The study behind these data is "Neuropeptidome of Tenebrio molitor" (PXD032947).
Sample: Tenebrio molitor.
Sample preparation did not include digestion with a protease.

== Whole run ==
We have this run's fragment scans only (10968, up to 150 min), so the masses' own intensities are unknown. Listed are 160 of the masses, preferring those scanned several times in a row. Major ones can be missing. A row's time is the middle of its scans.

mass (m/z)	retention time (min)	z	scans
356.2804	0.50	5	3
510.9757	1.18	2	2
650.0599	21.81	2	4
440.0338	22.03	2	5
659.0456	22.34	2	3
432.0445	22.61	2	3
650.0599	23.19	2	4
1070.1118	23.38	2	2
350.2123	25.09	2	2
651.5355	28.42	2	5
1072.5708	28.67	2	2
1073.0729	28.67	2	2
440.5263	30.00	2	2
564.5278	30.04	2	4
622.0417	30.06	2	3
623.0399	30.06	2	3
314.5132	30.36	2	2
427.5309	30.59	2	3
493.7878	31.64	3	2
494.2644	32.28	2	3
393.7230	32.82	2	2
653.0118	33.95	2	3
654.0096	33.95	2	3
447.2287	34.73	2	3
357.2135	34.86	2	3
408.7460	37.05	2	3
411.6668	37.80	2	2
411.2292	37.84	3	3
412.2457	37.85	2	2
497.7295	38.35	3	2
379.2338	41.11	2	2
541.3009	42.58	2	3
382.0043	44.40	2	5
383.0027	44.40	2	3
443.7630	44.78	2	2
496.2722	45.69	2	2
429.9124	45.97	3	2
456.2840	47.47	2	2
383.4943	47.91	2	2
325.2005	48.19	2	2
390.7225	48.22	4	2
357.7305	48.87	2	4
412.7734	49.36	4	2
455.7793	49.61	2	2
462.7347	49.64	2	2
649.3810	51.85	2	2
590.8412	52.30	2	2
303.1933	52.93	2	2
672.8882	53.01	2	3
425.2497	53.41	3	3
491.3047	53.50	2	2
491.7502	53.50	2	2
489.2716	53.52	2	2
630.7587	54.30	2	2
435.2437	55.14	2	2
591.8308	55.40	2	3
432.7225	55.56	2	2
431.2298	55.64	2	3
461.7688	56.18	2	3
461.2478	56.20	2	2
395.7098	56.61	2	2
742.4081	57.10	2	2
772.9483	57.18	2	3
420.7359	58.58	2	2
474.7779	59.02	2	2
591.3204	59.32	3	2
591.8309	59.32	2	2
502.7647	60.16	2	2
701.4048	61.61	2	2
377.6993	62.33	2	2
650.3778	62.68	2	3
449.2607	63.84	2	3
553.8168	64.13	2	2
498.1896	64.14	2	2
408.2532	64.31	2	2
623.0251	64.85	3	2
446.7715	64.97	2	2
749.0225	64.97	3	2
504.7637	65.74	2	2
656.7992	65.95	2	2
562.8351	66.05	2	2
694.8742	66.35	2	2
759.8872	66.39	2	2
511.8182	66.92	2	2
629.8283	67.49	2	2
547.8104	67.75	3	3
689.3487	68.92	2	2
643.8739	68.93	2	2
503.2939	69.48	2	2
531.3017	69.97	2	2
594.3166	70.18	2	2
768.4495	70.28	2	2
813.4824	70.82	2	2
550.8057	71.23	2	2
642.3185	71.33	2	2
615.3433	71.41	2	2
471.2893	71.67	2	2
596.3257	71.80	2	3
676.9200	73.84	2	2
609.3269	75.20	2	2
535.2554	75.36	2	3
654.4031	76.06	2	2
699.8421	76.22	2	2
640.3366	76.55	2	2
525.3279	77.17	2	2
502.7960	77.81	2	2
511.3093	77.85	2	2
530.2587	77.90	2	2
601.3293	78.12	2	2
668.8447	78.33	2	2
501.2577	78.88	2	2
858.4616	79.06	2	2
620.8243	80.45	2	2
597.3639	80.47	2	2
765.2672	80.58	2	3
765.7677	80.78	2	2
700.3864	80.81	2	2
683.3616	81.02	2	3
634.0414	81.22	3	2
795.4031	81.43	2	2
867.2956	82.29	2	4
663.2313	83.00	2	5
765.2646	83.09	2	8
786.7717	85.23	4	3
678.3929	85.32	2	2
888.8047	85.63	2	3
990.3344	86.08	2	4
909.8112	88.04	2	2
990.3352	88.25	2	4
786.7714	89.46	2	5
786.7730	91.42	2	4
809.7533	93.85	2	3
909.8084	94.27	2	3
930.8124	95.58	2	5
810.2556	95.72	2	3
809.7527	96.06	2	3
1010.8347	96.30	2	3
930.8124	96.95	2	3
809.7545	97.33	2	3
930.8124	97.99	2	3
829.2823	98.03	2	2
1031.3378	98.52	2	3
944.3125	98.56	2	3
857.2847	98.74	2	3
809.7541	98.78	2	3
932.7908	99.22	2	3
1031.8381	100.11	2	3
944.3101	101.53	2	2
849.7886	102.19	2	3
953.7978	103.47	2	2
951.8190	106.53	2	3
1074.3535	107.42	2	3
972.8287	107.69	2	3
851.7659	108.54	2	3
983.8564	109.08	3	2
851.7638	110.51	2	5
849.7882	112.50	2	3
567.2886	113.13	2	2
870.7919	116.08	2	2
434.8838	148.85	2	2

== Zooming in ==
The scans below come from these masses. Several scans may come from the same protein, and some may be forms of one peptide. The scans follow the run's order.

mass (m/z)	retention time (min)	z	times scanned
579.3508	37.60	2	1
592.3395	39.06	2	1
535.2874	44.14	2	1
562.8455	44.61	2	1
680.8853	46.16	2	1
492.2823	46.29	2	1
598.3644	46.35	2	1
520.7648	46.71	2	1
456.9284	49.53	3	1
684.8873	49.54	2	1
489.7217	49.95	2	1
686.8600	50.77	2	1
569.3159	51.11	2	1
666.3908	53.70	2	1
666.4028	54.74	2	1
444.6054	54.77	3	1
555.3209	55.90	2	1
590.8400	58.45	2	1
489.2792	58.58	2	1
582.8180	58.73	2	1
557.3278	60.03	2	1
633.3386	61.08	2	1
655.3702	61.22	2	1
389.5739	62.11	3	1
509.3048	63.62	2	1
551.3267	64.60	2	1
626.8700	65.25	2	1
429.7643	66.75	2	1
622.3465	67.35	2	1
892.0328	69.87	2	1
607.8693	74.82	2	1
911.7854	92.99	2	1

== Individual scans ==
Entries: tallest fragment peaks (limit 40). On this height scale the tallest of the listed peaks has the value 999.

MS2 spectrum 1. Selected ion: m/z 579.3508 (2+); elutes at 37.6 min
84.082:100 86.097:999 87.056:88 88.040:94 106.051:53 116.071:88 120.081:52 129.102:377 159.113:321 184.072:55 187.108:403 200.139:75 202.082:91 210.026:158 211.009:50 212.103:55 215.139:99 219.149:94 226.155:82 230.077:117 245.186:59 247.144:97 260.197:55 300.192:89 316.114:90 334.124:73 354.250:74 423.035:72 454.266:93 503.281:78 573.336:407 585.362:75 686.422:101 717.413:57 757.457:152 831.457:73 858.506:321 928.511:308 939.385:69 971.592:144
Plausible peptides:
* SVITALPKKNS: confident, 99%
Protein: Aldehyde dehydrogenase domain-containing protein (GEV33_000440, A0A8J6HZJ6)
Fragment matches: imm. K-NH3 (84.082), imm. L/I (86.097), imm. N (87.056), y1-H2O (88.040), y1 (106.051), a2 (159.113), b2 (187.108), y2-H2O (202.082), internal IT (215.139), internal PK (226.155), b3 (300.192), internal PKK (354.250), b5-H2O (454.266), y5 (573.336), b6 (585.362), y6 (686.422), y7 (757.457), y8 (858.506), y9 (971.592)

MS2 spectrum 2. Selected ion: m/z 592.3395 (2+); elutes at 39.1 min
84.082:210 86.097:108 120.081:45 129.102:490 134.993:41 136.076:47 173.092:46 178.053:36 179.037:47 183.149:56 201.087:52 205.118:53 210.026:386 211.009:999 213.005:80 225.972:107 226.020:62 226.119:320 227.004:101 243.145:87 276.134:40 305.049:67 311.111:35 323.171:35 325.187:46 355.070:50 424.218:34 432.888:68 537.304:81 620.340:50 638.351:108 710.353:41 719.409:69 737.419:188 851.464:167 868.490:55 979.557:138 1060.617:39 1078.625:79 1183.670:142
Plausible peptides:
* PPQTITVNKVS: confident, 99%
Protein: FAD-binding FR-type domain-containing protein (GEV33_009771, A0A8J6L9E7)
Fragment matches: imm. K-NH3 (84.082), imm. L/I (86.097), y2 (205.118), b3 (323.171), b4 (424.218), b5 (537.304), b6-H2O (620.340), b6 (638.351), b7-H2O (719.409), b7 (737.419), b8 (851.464), b9 (979.557), b10-H2O (1060.617), b10 (1078.625), precursor (1183.670)

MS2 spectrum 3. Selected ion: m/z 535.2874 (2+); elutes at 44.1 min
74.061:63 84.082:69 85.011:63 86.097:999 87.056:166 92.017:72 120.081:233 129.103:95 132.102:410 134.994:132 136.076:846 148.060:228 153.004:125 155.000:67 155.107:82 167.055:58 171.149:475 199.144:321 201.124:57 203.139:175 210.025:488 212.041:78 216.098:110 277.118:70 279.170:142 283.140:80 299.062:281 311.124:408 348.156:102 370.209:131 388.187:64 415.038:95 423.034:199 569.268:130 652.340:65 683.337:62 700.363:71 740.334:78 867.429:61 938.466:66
Plausible peptides:
* VVGNPANTNAL: confident, 99%
Protein: Malate dehydrogenase (GEV33_011357, A0A8J6H445)
Fragment matches: imm. T (74.061), imm. L/I (86.097), imm. N (87.056), y1 (132.102), a2 (171.149), b2 (199.144), y2 (203.139), internal NPA (283.140), b4 (370.209), internal PANTNA (569.268), b7 (652.340), y7-NH3 (683.337), y7 (700.363), b9 (867.429), b10 (938.466)

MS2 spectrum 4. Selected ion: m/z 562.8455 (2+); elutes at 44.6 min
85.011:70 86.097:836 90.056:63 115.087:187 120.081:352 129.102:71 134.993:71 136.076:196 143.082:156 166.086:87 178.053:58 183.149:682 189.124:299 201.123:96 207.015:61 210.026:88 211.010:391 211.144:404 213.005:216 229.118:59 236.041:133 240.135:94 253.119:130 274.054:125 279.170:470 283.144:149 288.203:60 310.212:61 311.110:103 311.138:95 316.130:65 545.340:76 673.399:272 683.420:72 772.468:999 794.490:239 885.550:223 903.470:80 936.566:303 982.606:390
Plausible peptides:
* AAPIVQRTVVA: confident, 99%
Protein: Uncharacterized protein (GEV33_003184, A0A8J6LNR8)
Fragment matches: imm. L/I (86.097), y1 (90.056), a2 (115.087), b2 (143.082), internal PI-CO (183.149), y2 (189.124), internal TV (201.123), internal PI (211.144), b3 (240.135), internal PIV (310.212), y5 (545.340), y6 (673.399), y7 (772.468), y8 (885.550), b9 (936.566), y9 (982.606)

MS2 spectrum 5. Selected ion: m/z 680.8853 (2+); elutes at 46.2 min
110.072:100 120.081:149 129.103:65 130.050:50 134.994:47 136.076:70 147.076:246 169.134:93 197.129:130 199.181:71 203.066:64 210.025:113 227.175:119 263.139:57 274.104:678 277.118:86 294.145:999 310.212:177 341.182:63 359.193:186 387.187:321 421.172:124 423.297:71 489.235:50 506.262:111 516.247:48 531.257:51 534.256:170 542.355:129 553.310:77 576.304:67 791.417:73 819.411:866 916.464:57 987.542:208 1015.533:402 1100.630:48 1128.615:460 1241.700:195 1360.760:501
Plausible peptides:
* RVAPEEHPVLLT: confident, 99%
Protein: Intraflagellar transport protein 56 (GEV33_011209, A0A8J6HBF3)
Fragment matches: imm. H (110.072), internal PVL (310.212), internal PVLL (423.297), y5 (542.355), b5 (553.310), a7 (791.417), b7 (819.411), b8 (916.464), a9 (987.542), b9 (1015.533), b10 (1128.615), b11 (1241.700), precursor (1360.760)

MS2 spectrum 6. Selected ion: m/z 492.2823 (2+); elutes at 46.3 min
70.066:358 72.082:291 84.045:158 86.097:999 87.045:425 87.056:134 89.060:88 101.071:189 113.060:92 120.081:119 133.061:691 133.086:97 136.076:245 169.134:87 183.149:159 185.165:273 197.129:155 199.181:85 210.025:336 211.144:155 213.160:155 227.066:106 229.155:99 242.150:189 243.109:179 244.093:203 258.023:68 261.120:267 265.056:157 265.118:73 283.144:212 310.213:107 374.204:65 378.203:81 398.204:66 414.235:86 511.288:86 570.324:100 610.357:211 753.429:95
Plausible peptides:
* LVNSPVLQN: confident, 99%
Protein: Ubiquitin-conjugating enzyme E2 H (GEV33_002457, A0A8J6HUA9)
Fragment matches: imm. P (70.066), imm. V (72.082), imm. Q-NH3 (84.045), imm. L/I (86.097), imm. N (87.056), imm. Q (101.071), y1 (133.061), internal PV-CO (169.134), a2 (185.165), internal PV (197.129), b2 (213.160), internal LQ (242.150), y2-H2O (243.109), y2-NH3 (244.093), y2 (261.120), internal PVL (310.213), y3 (374.204), internal VNSP (398.204), b4 (414.235), b5 (511.288), y5 (570.324), b6 (610.357)

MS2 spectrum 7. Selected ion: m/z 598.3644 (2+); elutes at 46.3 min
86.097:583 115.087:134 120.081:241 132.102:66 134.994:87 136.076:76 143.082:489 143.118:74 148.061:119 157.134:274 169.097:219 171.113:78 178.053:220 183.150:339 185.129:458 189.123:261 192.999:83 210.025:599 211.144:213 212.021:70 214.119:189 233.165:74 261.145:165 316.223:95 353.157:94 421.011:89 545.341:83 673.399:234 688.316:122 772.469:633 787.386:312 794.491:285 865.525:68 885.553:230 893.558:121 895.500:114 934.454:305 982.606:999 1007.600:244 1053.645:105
Compared with scan 4, the neutral mass is about 71.04 Da heavier. The peaks in common include scan 4's b2, y2, y5, y6, y7, y8 and y9. Shifted by that mass: that scan's b9 to 1007.600 (b10 here).
Plausible peptides:
* AAAPIVQRTVVA: confident, 99%
Protein: Uncharacterized protein (GEV33_003184, A0A8J6LNR8)
Fragment matches: imm. L/I (86.097), a2 (115.087), b2 (143.082), internal AP (169.097), y2-H2O (171.113), internal PI-CO (183.150), y2 (189.123), internal PI (211.144), b3 (214.119), y5 (545.341), y6 (673.399), y7 (772.469), y8 (885.553), y9 (982.606), b10 (1007.600), y10 (1053.645)

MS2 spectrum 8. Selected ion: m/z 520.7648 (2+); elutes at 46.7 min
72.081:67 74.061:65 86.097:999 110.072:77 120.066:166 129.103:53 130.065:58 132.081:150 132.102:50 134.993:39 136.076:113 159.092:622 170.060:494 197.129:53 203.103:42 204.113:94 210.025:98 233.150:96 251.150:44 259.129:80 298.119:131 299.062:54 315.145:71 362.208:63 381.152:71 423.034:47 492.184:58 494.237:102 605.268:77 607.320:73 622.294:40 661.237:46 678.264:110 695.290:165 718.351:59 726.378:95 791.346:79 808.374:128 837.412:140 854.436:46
Plausible peptides:
* WQNEHLLT: confident, 99%
Protein: Actin-interacting protein 1 (GEV33_002726, A0A8J6HSL4)
Fragment matches: imm. T (74.061), imm. L/I (86.097), imm. H (110.072), y1 (120.066), imm. W (159.092), y2 (233.150), internal HL (251.150), b2-NH3 (298.119), b2 (315.145), internal NEH (381.152), internal NEHL (494.237), b5-NH3 (678.264), b5 (695.290), y6 (726.378), b6-NH3 (791.346), b6 (808.374), y7-NH3 (837.412), y7 (854.436)

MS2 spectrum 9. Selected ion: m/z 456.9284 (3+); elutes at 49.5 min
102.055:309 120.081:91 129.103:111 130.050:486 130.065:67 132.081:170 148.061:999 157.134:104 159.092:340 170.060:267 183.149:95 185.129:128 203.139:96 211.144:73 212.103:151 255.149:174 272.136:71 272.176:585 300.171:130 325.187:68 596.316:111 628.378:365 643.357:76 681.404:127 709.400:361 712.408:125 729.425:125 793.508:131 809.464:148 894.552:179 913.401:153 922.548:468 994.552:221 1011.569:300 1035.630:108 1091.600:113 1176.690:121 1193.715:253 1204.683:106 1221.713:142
Plausible peptides:
* WIEKQRLGPLE: probable, 90%
Protein: Uncharacterized protein (GEV33_006472, A0A8J6HKH1)
Fragment matches: imm. E (102.055), y1-H2O (130.050), y1 (148.061), imm. W (159.092), internal PL-CO (183.149), internal PL (211.144), a2 (272.176), b2 (300.171), y8-H2O (922.548), b8-NH3 (994.552), b8 (1011.569), b9-NH3 (1091.600), a10 (1193.715), b10-NH3 (1204.683), b10 (1221.713)

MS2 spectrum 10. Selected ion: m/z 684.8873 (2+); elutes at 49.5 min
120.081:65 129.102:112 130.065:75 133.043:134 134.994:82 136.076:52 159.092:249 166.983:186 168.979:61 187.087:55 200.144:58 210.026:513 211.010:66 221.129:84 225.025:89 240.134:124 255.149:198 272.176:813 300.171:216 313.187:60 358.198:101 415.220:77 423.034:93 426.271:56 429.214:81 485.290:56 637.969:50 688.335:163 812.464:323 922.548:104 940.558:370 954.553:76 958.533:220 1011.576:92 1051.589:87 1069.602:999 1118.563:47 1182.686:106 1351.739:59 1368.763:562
Plausible peptides:
* WIEKQRLGPLE: confident, 99%
Protein: Uncharacterized protein (GEV33_006472, A0A8J6HKH1)
Fragment matches: imm. W (159.092), a2 (272.176), b2 (300.171), y3 (358.198), y4 (415.220), b3 (429.214), y7 (812.464), y8-H2O (922.548), y8 (940.558), b7 (954.553), b8 (1011.576), y9-H2O (1051.589), y9 (1069.602), y10 (1182.686), precursor (1368.763)

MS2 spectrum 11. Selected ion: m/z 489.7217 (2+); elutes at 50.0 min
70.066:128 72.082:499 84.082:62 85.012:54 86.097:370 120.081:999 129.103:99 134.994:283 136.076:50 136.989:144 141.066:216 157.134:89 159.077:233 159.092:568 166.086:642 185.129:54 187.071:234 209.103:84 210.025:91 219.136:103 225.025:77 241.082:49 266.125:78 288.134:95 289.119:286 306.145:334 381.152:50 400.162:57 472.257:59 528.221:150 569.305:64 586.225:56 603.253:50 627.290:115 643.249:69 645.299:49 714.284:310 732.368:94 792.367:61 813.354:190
Plausible peptides:
* ADFDHQVF: confident, 99%
Protein: Uncharacterized protein (GEV33_006472, A0A8J6HKH1)
Fragment matches: imm. V (72.082), imm. F (120.081), a2 (159.077), y1 (166.086), b2 (187.071), internal HQ (266.125), a3 (306.145), internal DHQ (381.152), internal FDH (400.162), internal FDHQ (528.221), b5 (586.225), y5-H2O (627.290), y5 (645.299), b6 (714.284), y6 (792.367), b7 (813.354)

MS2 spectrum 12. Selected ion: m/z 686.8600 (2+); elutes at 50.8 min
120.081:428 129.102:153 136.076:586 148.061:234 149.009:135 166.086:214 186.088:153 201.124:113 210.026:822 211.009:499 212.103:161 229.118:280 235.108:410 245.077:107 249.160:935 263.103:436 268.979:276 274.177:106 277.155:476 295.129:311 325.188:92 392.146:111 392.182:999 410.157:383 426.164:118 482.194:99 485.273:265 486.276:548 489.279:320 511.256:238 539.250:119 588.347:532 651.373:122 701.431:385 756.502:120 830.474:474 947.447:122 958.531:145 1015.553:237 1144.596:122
Plausible peptides:
* LDEGQEIVSNLR: confident, 99%
Protein: Microtubule-associated protein futsch (GEV33_011577, A0A8J6HBG8)
Fragment matches: a2 (201.124), b2 (229.118), y4 (489.279), y5 (588.347), y6 (701.431), y7 (830.474), y8 (958.531), y9 (1015.553), y10 (1144.596)

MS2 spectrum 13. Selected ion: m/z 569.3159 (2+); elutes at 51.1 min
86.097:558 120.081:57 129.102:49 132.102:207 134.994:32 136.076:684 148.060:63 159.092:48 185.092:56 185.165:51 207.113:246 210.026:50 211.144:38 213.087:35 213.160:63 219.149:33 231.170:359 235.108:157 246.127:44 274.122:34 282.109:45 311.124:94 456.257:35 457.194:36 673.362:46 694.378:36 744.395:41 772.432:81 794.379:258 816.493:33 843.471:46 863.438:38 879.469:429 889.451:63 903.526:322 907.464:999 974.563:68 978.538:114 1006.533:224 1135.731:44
Plausible peptides:
* YASGRTTGIVL: probable, 90%
Protein: Intraflagellar transport protein 56 (GEV33_011209, A0A8J6HBF3)
Fragment matches: imm. L/I (86.097), y1 (132.102), imm. Y (136.076), a2 (207.113), y2-H2O (213.160), y2 (231.170), b2 (235.108), b8 (794.379), y8 (816.493), a9 (879.469), b9-H2O (889.451), y9 (903.526), b9 (907.464), y10 (974.563), a10 (978.538), b10 (1006.533)

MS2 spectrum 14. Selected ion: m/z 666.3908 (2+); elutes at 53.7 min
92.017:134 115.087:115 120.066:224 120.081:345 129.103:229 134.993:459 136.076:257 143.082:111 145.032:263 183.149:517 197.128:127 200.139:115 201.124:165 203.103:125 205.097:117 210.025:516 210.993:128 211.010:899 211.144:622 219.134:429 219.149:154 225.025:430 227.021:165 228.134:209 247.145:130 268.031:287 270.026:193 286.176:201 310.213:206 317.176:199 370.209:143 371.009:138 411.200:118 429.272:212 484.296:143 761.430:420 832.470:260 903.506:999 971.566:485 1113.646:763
Plausible peptides:
* AAPLVTAHAAPIVT: probable, 90%
Protein: Uncharacterized protein (GEV33_003184, A0A8J6LNR8)
Fragment matches: a2 (115.087), y1 (120.066), b2 (143.082), y2-H2O (201.124), y2 (219.134), internal PLV (310.213), y4 (429.272), b8 (761.430), b9 (832.470), b10 (903.506), b12 (1113.646)

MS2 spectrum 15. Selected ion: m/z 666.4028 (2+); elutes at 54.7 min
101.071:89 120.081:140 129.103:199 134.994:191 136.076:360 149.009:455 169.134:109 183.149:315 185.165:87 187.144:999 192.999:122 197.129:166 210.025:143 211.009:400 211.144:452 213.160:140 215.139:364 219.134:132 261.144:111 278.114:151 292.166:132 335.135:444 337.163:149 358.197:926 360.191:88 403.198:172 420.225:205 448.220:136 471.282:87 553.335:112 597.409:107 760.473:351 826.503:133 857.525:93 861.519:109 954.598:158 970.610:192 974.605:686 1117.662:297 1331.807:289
Plausible peptides:
* TIYKNKLLPLE: confident, 99%
Protein: Ubiquitin-conjugating enzyme E2 H (GEV33_002457, A0A8J6HUA9)
Fragment matches: imm. Y (136.076), internal LP-CO (183.149), a2 (187.144), b2-H2O (197.129), internal LP (211.144), b2 (215.139), y2 (261.144), internal YK (292.166), y3 (358.197), b3-H2O (360.191), y4 (471.282), y7 (826.503), b7 (861.519), y8 (954.598), b8 (974.605), y9 (1117.662)

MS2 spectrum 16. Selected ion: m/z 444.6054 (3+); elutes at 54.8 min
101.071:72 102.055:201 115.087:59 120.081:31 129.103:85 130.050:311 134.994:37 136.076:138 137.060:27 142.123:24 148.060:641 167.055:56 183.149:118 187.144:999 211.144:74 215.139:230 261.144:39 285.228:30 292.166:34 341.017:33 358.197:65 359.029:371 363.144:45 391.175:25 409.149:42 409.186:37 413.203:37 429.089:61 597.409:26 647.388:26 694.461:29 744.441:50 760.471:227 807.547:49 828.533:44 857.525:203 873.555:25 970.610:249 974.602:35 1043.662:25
The same neutral mass as scan 15, in a different charge state and at about the same time. Shared peaks include that scan's b2, b8, y2 and y3.
Plausible peptides:
* TIYKNKLLPLE: probable, 90%
Protein: Ubiquitin-conjugating enzyme E2 H (GEV33_002457, A0A8J6HUA9)
Fragment matches: imm. E (102.055), y1-H2O (130.050), imm. Y (136.076), y1 (148.060), internal LP-CO (183.149), a2 (187.144), internal LP (211.144), b2 (215.139), y2 (261.144), internal YK (292.166), y3 (358.197), b8 (974.602)

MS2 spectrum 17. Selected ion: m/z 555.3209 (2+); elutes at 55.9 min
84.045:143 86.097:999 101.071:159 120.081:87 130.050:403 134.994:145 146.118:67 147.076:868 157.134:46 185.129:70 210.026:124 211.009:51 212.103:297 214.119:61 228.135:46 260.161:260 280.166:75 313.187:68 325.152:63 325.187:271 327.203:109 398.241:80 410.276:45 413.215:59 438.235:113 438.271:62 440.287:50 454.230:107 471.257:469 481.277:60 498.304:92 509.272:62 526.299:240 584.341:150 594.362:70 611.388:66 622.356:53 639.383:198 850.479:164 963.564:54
Plausible peptides:
* IAQGGVLPNIQ: confident, 99%
Protein: Histone H2A (GEV33_000028, A0A8J6HPY9)
Fragment matches: imm. Q-NH3 (84.045), imm. L/I (86.097), imm. Q (101.071), y1-NH3 (130.050), y1 (147.076), a2 (157.134), b2 (185.129), internal PN (212.103), internal GGV (214.119), internal NI (228.135), y2 (260.161), b3 (313.187), internal LPN (325.187), internal GGVL (327.203), internal LPNI (438.271), y4-NH3 (454.230), y4 (471.257), a6 (498.304), b6-NH3 (509.272), b6 (526.299), y5 (584.341), a7 (611.388), b7-NH3 (622.356), b7 (639.383), b9 (850.479), b10 (963.564)

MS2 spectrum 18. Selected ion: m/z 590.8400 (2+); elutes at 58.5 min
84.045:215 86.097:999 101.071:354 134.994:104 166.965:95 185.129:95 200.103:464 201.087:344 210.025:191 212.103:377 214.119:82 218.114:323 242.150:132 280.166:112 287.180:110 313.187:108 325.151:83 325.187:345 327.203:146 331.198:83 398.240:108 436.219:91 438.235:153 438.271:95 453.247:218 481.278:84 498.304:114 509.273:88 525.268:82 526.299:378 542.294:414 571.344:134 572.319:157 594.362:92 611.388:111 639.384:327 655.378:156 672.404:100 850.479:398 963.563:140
Relative to scan 17, the neutral mass is about 71.04 Da heavier. The peaks in common include scan 17's b2, b3, b6, b7, b9 and b10. Shifted by that mass: that scan's y1 to 218.114 (y2 here), y2 to 331.198 (y3 here), y4 to 542.294 (y5 here), y5 to 655.378 (y6 here).
Plausible peptides:
* IAQGGVLPNIQA: confident, 99%
Protein: Histone H2A (GEV33_000028, A0A8J6HPY9)
Fragment matches: imm. Q-NH3 (84.045), imm. L/I (86.097), imm. Q (101.071), b2 (185.129), y2-H2O (200.103), y2-NH3 (201.087), internal PN (212.103), internal GGV (214.119), y2 (218.114), internal IQ (242.150), b3 (313.187), internal LPN (325.187), internal GGVL (327.203), y3 (331.198), internal LPNI (438.271), internal PNIQ (453.247), a6 (498.304), b6-NH3 (509.273), y5-NH3 (525.268), b6 (526.299), y5 (542.294), a7 (611.388), b7 (639.384), y6 (655.378), b9 (850.479), b10 (963.563)

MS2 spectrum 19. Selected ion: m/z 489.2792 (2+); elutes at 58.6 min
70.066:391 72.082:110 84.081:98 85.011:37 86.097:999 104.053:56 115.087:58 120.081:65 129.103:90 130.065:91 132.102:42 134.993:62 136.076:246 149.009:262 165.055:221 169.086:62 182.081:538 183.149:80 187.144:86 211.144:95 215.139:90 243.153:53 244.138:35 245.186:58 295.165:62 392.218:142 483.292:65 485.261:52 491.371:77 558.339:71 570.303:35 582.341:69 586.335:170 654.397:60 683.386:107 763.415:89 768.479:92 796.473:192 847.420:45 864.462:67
Plausible peptides:
* LTKGWPLY: confident, 99%
Protein: tRNA-dihydrouridine(47) synthase [NAD(P)(+)] (GEV33_007190, A0A8J6LCL1)
Fragment matches: imm. P (70.066), imm. K-NH3 (84.081), imm. L/I (86.097), imm. Y (136.076), y1 (182.081), internal PL-CO (183.149), a2 (187.144), internal PL (211.144), b2 (215.139), y2 (295.165), y3 (392.218), a5 (558.339), b5 (586.335), b6 (683.386), y6 (763.415), a7 (768.479), b7 (796.473), y7 (864.462)

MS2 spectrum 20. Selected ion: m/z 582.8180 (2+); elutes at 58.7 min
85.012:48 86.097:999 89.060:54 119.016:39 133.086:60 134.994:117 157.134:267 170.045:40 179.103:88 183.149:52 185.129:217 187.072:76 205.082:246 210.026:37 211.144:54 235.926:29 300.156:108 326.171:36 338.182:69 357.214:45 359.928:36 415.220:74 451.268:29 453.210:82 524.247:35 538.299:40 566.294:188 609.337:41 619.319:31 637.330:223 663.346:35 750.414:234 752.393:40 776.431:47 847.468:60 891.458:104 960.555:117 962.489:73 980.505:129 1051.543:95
Plausible peptides:
* IADISHLPIDA: confident, 99%
Protein: ABC transporter domain-containing protein (GEV33_010801, A0A8J6H522)
Fragment matches: imm. L/I (86.097), a2 (157.134), internal LP-CO (183.149), b2 (185.129), y2-H2O (187.072), y2 (205.082), internal LP (211.144), b3 (300.156), internal PID (326.171), internal ISH (338.182), y4 (415.220), internal ISHL (451.268), internal DISH (453.210), b10++ (538.299), a6 (609.337), b6-H2O (619.319), b6 (637.330), b7 (750.414), y7 (752.393), b8 (847.468), b9 (960.555), y9-H2O (962.489), y9 (980.505), y10 (1051.543)

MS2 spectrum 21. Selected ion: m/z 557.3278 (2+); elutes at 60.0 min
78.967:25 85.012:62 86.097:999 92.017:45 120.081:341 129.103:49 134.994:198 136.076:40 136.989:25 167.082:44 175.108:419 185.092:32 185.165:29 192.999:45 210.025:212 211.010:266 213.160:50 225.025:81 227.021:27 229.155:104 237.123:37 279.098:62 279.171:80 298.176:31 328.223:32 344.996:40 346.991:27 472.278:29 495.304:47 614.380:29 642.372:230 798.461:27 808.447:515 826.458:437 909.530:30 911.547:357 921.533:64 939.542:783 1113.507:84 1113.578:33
Plausible peptides:
* APRAVFPSIVG: probable, 90%
Protein: Intraflagellar transport protein 56 (GEV33_011209, A0A8J6HBF3)
Fragment matches: imm. L/I (86.097), imm. F (120.081), internal PS-H2O (167.082), y2 (175.108), internal PS (185.092), internal IV-CO (185.165), internal IV (213.160), internal PSI (298.176), y5 (472.278), b5 (495.304), a6 (614.380), b6 (642.372), a8 (798.461), b8-H2O (808.447), b8 (826.458), a9 (911.547), b9-H2O (921.533), b9 (939.542)

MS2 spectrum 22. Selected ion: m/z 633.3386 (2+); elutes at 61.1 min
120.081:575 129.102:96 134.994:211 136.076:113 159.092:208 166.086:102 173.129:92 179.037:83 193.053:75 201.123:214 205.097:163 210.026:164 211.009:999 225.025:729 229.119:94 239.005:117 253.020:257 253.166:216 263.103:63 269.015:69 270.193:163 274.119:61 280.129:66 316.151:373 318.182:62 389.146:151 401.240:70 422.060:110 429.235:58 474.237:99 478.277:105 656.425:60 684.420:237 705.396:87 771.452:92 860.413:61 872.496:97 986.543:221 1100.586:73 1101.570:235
Plausible peptides:
* LRPFGLSTNNF: confident, 99%
Protein: Tetratricopeptide repeat protein 1 (GEV33_003897, A0A8J6HQT3)
Fragment matches: imm. F (120.081), y1 (166.086), b2-NH3 (253.166), y2-NH3 (263.103), b2 (270.193), y2 (280.129), internal FGL (318.182), a6 (656.425), b6 (684.420), b7 (771.452), b8 (872.496), b9 (986.543), b10 (1100.586)

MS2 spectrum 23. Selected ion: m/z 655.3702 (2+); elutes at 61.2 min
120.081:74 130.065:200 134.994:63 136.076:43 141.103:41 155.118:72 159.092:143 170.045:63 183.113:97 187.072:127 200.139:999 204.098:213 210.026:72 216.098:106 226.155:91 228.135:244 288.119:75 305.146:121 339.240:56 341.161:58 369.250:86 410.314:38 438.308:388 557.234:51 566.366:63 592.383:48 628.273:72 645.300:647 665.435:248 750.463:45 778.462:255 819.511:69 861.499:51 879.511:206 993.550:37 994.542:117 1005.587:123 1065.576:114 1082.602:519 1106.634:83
Plausible peptides:
* NIPKLVPGWTNA: confident, 99%
Protein: tRNA-dihydrouridine(47) synthase [NAD(P)(+)] (GEV33_007190, A0A8J6LCL1)
Fragment matches: imm. W (159.092), y2-NH3 (187.072), a2 (200.139), y2 (204.098), internal TN (216.098), internal PK (226.155), b2 (228.135), y3-NH3 (288.119), y3 (305.146), internal IPK (339.240), internal PGW (341.161), internal PKLV (438.308), b5 (566.366), internal PKLVPG (592.383), y6-NH3 (628.273), y6 (645.300), b6 (665.435), b8 (819.511), b9 (1005.587), y10-NH3 (1065.576), y10 (1082.602), b10 (1106.634)

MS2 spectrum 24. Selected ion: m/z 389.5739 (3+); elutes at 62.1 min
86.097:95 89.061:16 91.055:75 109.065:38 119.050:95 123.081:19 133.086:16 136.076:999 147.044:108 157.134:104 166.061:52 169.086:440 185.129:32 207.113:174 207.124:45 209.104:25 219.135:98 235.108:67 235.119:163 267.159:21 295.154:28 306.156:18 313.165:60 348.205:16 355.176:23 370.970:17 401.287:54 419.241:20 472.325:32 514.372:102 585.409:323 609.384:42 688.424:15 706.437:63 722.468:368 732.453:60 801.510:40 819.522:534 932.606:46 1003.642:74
Plausible peptides:
* YALPHAILRL: confident, 99%
Protein: Intraflagellar transport protein 56 (GEV33_011209, A0A8J6HBF3)
Fragment matches: imm. L/I (86.097), imm. Y (136.076), internal AL-CO (157.134), internal AL (185.129), a2 (207.113), internal PH-CO (207.124), internal HA (209.104), b2 (235.108), internal PH (235.119), internal PHA (306.156), internal LPH (348.205), y3 (401.287), internal ALPH (419.241), y4 (514.372), y5 (585.409), internal PHAILR (688.424), y6 (722.468), y7 (819.522), y8 (932.606), y9 (1003.642)

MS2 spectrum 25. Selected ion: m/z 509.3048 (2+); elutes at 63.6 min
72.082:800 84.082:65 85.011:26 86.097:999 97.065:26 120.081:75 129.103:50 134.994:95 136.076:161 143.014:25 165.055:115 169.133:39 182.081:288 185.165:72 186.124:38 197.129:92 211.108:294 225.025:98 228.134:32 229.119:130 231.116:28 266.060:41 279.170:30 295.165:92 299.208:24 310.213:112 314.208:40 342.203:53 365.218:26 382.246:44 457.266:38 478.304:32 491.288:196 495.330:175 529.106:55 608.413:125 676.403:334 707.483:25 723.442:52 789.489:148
Plausible peptides:
* (ac)-SVIGKPVLY: confident, 99%
Protein: Glutathione S-transferase zeta (GSTz1, A0A077D0C7)
Fragment matches: imm. V (72.082), imm. K-NH3 (84.082), imm. L/I (86.097), imm. Y (136.076), internal PV-CO (169.133), y1 (182.081), internal GK (186.124), internal PV (197.129), b2-H2O (211.108), b2 (229.119), y2 (295.165), internal IGK (299.208), internal PVL (310.213), a3 (314.208), b3 (342.203), internal GKPV (382.246), y4 (491.288), y6 (676.403), b7 (723.442), y7 (789.489)

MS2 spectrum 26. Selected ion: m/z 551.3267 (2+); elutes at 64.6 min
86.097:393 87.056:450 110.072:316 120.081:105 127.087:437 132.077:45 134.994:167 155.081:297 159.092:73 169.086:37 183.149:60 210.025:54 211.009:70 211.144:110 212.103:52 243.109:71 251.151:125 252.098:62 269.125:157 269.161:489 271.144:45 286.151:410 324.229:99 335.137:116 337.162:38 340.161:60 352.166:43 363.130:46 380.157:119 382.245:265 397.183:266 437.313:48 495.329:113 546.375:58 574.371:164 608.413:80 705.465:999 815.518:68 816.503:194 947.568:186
Plausible peptides:
* GPNQPLILHL: confident, 99%
Protein: Malate dehydrogenase (GEV33_011357, A0A8J6H445)
Fragment matches: imm. L/I (86.097), imm. N (87.056), imm. H (110.072), a2 (127.087), b2 (155.081), internal PL-CO (183.149), internal PL (211.144), internal PN (212.103), internal NQ (243.109), y2-H2O (251.151), b3-NH3 (252.098), b3 (269.125), y2 (269.161), internal PLI (324.229), internal PNQ (340.161), b4-NH3 (380.157), y3 (382.245), b4 (397.183), internal PLIL (437.313), y4 (495.329), internal PLILH (574.371), y5 (608.413), y6 (705.465), y7-NH3 (816.503), y8 (947.568)

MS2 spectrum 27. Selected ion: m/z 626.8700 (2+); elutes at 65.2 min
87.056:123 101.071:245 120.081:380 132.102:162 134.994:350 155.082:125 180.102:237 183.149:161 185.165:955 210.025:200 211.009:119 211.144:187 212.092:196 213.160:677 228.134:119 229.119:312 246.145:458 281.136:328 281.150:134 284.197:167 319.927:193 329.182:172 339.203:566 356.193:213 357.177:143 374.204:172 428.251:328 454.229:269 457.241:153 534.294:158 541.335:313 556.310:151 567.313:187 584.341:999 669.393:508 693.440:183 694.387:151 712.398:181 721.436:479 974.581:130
Plausible peptides:
* VIASGIQPLQNL: confident, 99%
Protein: Glutathione S-transferase zeta (GSTz1, A0A077D0C7)
Fragment matches: imm. N (87.056), imm. Q (101.071), y1 (132.102), internal PL-CO (183.149), a2 (185.165), internal PL (211.144), b2 (213.160), y2-H2O (228.134), y2-NH3 (229.119), y2 (246.145), b3 (284.197), internal IASG (329.182), internal IQP (339.203), y3-H2O (356.193), y3-NH3 (357.177), y3 (374.204), b5 (428.251), b6 (541.335), y5-NH3 (567.313), y5 (584.341), b7 (669.393), y6 (712.398)

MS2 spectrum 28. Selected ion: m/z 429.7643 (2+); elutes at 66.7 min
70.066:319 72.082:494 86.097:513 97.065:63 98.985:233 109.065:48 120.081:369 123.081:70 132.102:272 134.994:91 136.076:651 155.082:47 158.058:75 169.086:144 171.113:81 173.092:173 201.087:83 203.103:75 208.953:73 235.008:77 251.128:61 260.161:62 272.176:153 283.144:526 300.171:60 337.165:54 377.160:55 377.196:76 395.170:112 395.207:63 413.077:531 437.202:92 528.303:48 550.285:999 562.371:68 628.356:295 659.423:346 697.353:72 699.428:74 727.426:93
Plausible peptides: no confident match

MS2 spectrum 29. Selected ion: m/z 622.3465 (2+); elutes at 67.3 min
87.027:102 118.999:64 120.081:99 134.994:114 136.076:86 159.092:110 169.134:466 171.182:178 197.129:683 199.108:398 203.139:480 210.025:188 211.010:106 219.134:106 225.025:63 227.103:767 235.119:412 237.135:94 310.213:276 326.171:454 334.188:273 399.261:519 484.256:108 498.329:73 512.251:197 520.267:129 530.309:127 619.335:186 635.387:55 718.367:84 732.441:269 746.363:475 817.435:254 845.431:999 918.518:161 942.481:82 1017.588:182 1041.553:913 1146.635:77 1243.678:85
Plausible peptides:
* PEVWPHVPVIA: confident, 99%
Protein: Lon protease homolog, mitochondrial (GEV33_011578, A0A8J6HB82)
Fragment matches: imm. W (159.092), internal VP-CO (169.134), internal VP (197.129), a2 (199.108), y2 (203.139), b2 (227.103), internal PH (235.119), internal HV (237.135), internal PVI (310.213), b3 (326.171), internal PHV (334.188), y4 (399.261), a4 (484.256), y5 (498.329), b4 (512.251), internal VWPH (520.267), internal PHVPV (530.309), y6 (635.387), a6 (718.367), y7 (732.441), b6 (746.363), a7 (817.435), b7 (845.431), y8 (918.518), b8 (942.481), y9 (1017.588), b9 (1041.553), y10 (1146.635), precursor (1243.678)

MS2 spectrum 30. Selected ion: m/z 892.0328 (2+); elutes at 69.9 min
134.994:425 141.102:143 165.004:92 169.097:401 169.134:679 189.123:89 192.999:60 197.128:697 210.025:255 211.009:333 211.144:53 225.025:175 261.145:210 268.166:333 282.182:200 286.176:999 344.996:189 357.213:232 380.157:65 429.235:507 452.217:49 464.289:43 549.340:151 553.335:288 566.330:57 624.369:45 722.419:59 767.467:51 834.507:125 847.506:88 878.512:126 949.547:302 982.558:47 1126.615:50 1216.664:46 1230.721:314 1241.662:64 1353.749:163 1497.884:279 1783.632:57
Plausible peptides:
* GVVGAPVAQVAPIAPVAPVA: probable, 90%
Protein: Uncharacterized protein (GEV33_006682, A0A8J6HK45)
Fragment matches: y2 (189.123), y3-H2O (268.166), internal API (282.182), y3 (286.176), y4 (357.213), internal PVAPV (464.289), internal PIAPVA (549.340), y6 (553.335), internal PVAQVA (566.330), y7 (624.369), y9 (834.507), b10 (878.512), b11 (949.547), b14 (1230.721), b17 (1497.884)

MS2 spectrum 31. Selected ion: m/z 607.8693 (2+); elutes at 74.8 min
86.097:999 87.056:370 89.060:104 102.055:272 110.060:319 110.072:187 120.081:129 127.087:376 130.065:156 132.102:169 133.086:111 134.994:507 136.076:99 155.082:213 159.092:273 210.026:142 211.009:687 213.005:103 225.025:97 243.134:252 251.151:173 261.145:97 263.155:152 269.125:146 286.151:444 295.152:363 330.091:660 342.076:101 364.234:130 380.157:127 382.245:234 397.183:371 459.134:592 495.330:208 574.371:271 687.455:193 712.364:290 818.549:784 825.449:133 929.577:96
Relative to scan 26, the neutral mass is about 113.09 Da heavier. The peaks in common include scan 26's b2, b3 and b4. Moved by the same mass: scan 26's y2 to 382.245 (y3 here), y3 to 495.330 (y4 here), y6 to 818.549 (y7 here).
Plausible peptides:
* GPNQPLILHLL: confident, 99%
Protein: Malate dehydrogenase (GEV33_011357, A0A8J6H445)
Fragment matches: imm. L/I (86.097), imm. N (87.056), imm. H (110.072), a2 (127.087), y1 (132.102), b2 (155.082), b3 (269.125), y3-H2O (364.234), b4-NH3 (380.157), y3 (382.245), b4 (397.183), y4 (495.330), internal PLILH (574.371), internal PLILHL (687.455), y7 (818.549), y8-NH3 (929.577)

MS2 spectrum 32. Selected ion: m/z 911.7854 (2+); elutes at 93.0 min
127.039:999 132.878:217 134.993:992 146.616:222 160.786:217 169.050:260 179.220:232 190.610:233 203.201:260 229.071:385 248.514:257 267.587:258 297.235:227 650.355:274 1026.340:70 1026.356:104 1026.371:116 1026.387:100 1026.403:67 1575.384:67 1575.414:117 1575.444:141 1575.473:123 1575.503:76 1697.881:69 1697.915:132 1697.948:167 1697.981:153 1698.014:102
Plausible peptides: not identified

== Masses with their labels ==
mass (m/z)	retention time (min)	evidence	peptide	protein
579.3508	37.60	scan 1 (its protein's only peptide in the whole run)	SVITALPKKNS	Aldehyde dehydrogenase domain-containing protein (A0A8J6HZJ6) (rests on one peptide)
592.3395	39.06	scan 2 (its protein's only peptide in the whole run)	PPQTITVNKVS	FAD-binding FR-type domain-containing protein (A0A8J6L9E7) (rests on one peptide)
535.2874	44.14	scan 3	VVGNPANTNAL	Malate dehydrogenase (A0A8J6H445)
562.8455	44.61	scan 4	AAPIVQRTVVA	Uncharacterized protein (A0A8J6LNR8)
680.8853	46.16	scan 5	RVAPEEHPVLLT	Intraflagellar transport protein 56 (A0A8J6HBF3)
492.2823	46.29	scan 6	LVNSPVLQN	Ubiquitin-conjugating enzyme E2 H (A0A8J6HUA9)
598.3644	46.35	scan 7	AAAPIVQRTVVA	Uncharacterized protein (A0A8J6LNR8)
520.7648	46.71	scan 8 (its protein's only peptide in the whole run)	WQNEHLLT	Actin-interacting protein 1 (A0A8J6HSL4) (rests on one peptide)
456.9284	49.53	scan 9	WIEKQRLGPLE	Uncharacterized protein (A0A8J6HKH1)
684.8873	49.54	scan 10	WIEKQRLGPLE	Uncharacterized protein (A0A8J6HKH1)
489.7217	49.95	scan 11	ADFDHQVF	Uncharacterized protein (A0A8J6HKH1)
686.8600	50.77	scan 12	LDEGQEIVSNLR	Microtubule-associated protein futsch (A0A8J6HBG8)
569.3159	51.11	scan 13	YASGRTTGIVL	Intraflagellar transport protein 56 (A0A8J6HBF3)
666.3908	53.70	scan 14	AAPLVTAHAAPIVT	Uncharacterized protein (A0A8J6LNR8)
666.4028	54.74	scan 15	TIYKNKLLPLE	Ubiquitin-conjugating enzyme E2 H (A0A8J6HUA9)
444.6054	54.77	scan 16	TIYKNKLLPLE	Ubiquitin-conjugating enzyme E2 H (A0A8J6HUA9)
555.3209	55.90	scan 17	IAQGGVLPNIQ	Histone H2A (A0A8J6HPY9)
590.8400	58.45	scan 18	IAQGGVLPNIQA	Histone H2A (A0A8J6HPY9)
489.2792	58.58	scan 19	LTKGWPLY	tRNA-dihydrouridine(47) synthase [NAD(P)(+)] (A0A8J6LCL1)
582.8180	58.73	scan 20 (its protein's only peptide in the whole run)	IADISHLPIDA	ABC transporter domain-containing protein (A0A8J6H522) (rests on one peptide)
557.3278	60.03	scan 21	APRAVFPSIVG	Intraflagellar transport protein 56 (A0A8J6HBF3)
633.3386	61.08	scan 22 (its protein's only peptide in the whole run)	LRPFGLSTNNF	Tetratricopeptide repeat protein 1 (A0A8J6HQT3) (rests on one peptide)
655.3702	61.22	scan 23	NIPKLVPGWTNA	tRNA-dihydrouridine(47) synthase [NAD(P)(+)] (A0A8J6LCL1)
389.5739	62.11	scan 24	YALPHAILRL	Intraflagellar transport protein 56 (A0A8J6HBF3)
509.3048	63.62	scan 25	(ac)-SVIGKPVLY	GSTz1
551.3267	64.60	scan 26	GPNQPLILHL	Malate dehydrogenase (A0A8J6H445)
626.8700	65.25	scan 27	VIASGIQPLQNL	GSTz1
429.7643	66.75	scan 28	unknown	-
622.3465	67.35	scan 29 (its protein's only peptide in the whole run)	PEVWPHVPVIA	Lon protease homolog, mitochondrial (A0A8J6HB82) (rests on one peptide)
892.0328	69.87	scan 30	GVVGAPVAQVAPIAPVAPVA	Uncharacterized protein (A0A8J6HK45)
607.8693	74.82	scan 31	GPNQPLILHLL	Malate dehydrogenase (A0A8J6H445)
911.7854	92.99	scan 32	unknown	-

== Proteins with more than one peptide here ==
- Scans 3, 26 and 31: 3 peptides of Malate dehydrogenase (GEV33_011357, A0A8J6H445). These scans cover residues 31-41 and 128-138 of its 333 residues.
- Scans 4, 7 and 14: 3 peptides of Uncharacterized protein (GEV33_003184, A0A8J6LNR8). These scans cover residues 62-73 and 305-318 of its 337 residues.
- Scans 5, 13, 21 and 24: 4 peptides of Intraflagellar transport protein 56 (GEV33_011209, A0A8J6HBF3). These scans cover residues 27-37, 96-107, 144-154 and 170-179 of its 1241 residues.
- Scans 6, 15 and 16: 2 peptides of Ubiquitin-conjugating enzyme E2 H (GEV33_002457, A0A8J6HUA9). These scans cover residues 1066-1076 and 1179-1187 of its 7164 residues.
- Scans 9, 10 and 11: 2 peptides of Uncharacterized protein (GEV33_006472, A0A8J6HKH1). These scans cover residues 129-136 and 146-156 of its 303 residues.
- Scans 17 and 18: 2 peptides of Histone H2A (GEV33_000028, A0A8J6HPY9). These scans cover residues 102-113 of its 124 residues.
- Scans 19 and 23: 2 peptides of tRNA-dihydrouridine(47) synthase [NAD(P)(+)] (GEV33_007190, A0A8J6LCL1). These scans cover residues 104-115 and 187-194 of its 3519 residues.
- Scans 25 and 27: 2 peptides of Glutathione S-transferase zeta (GSTz1, A0A077D0C7). These scans cover residues 2-10 and 106-117 of its 217 residues.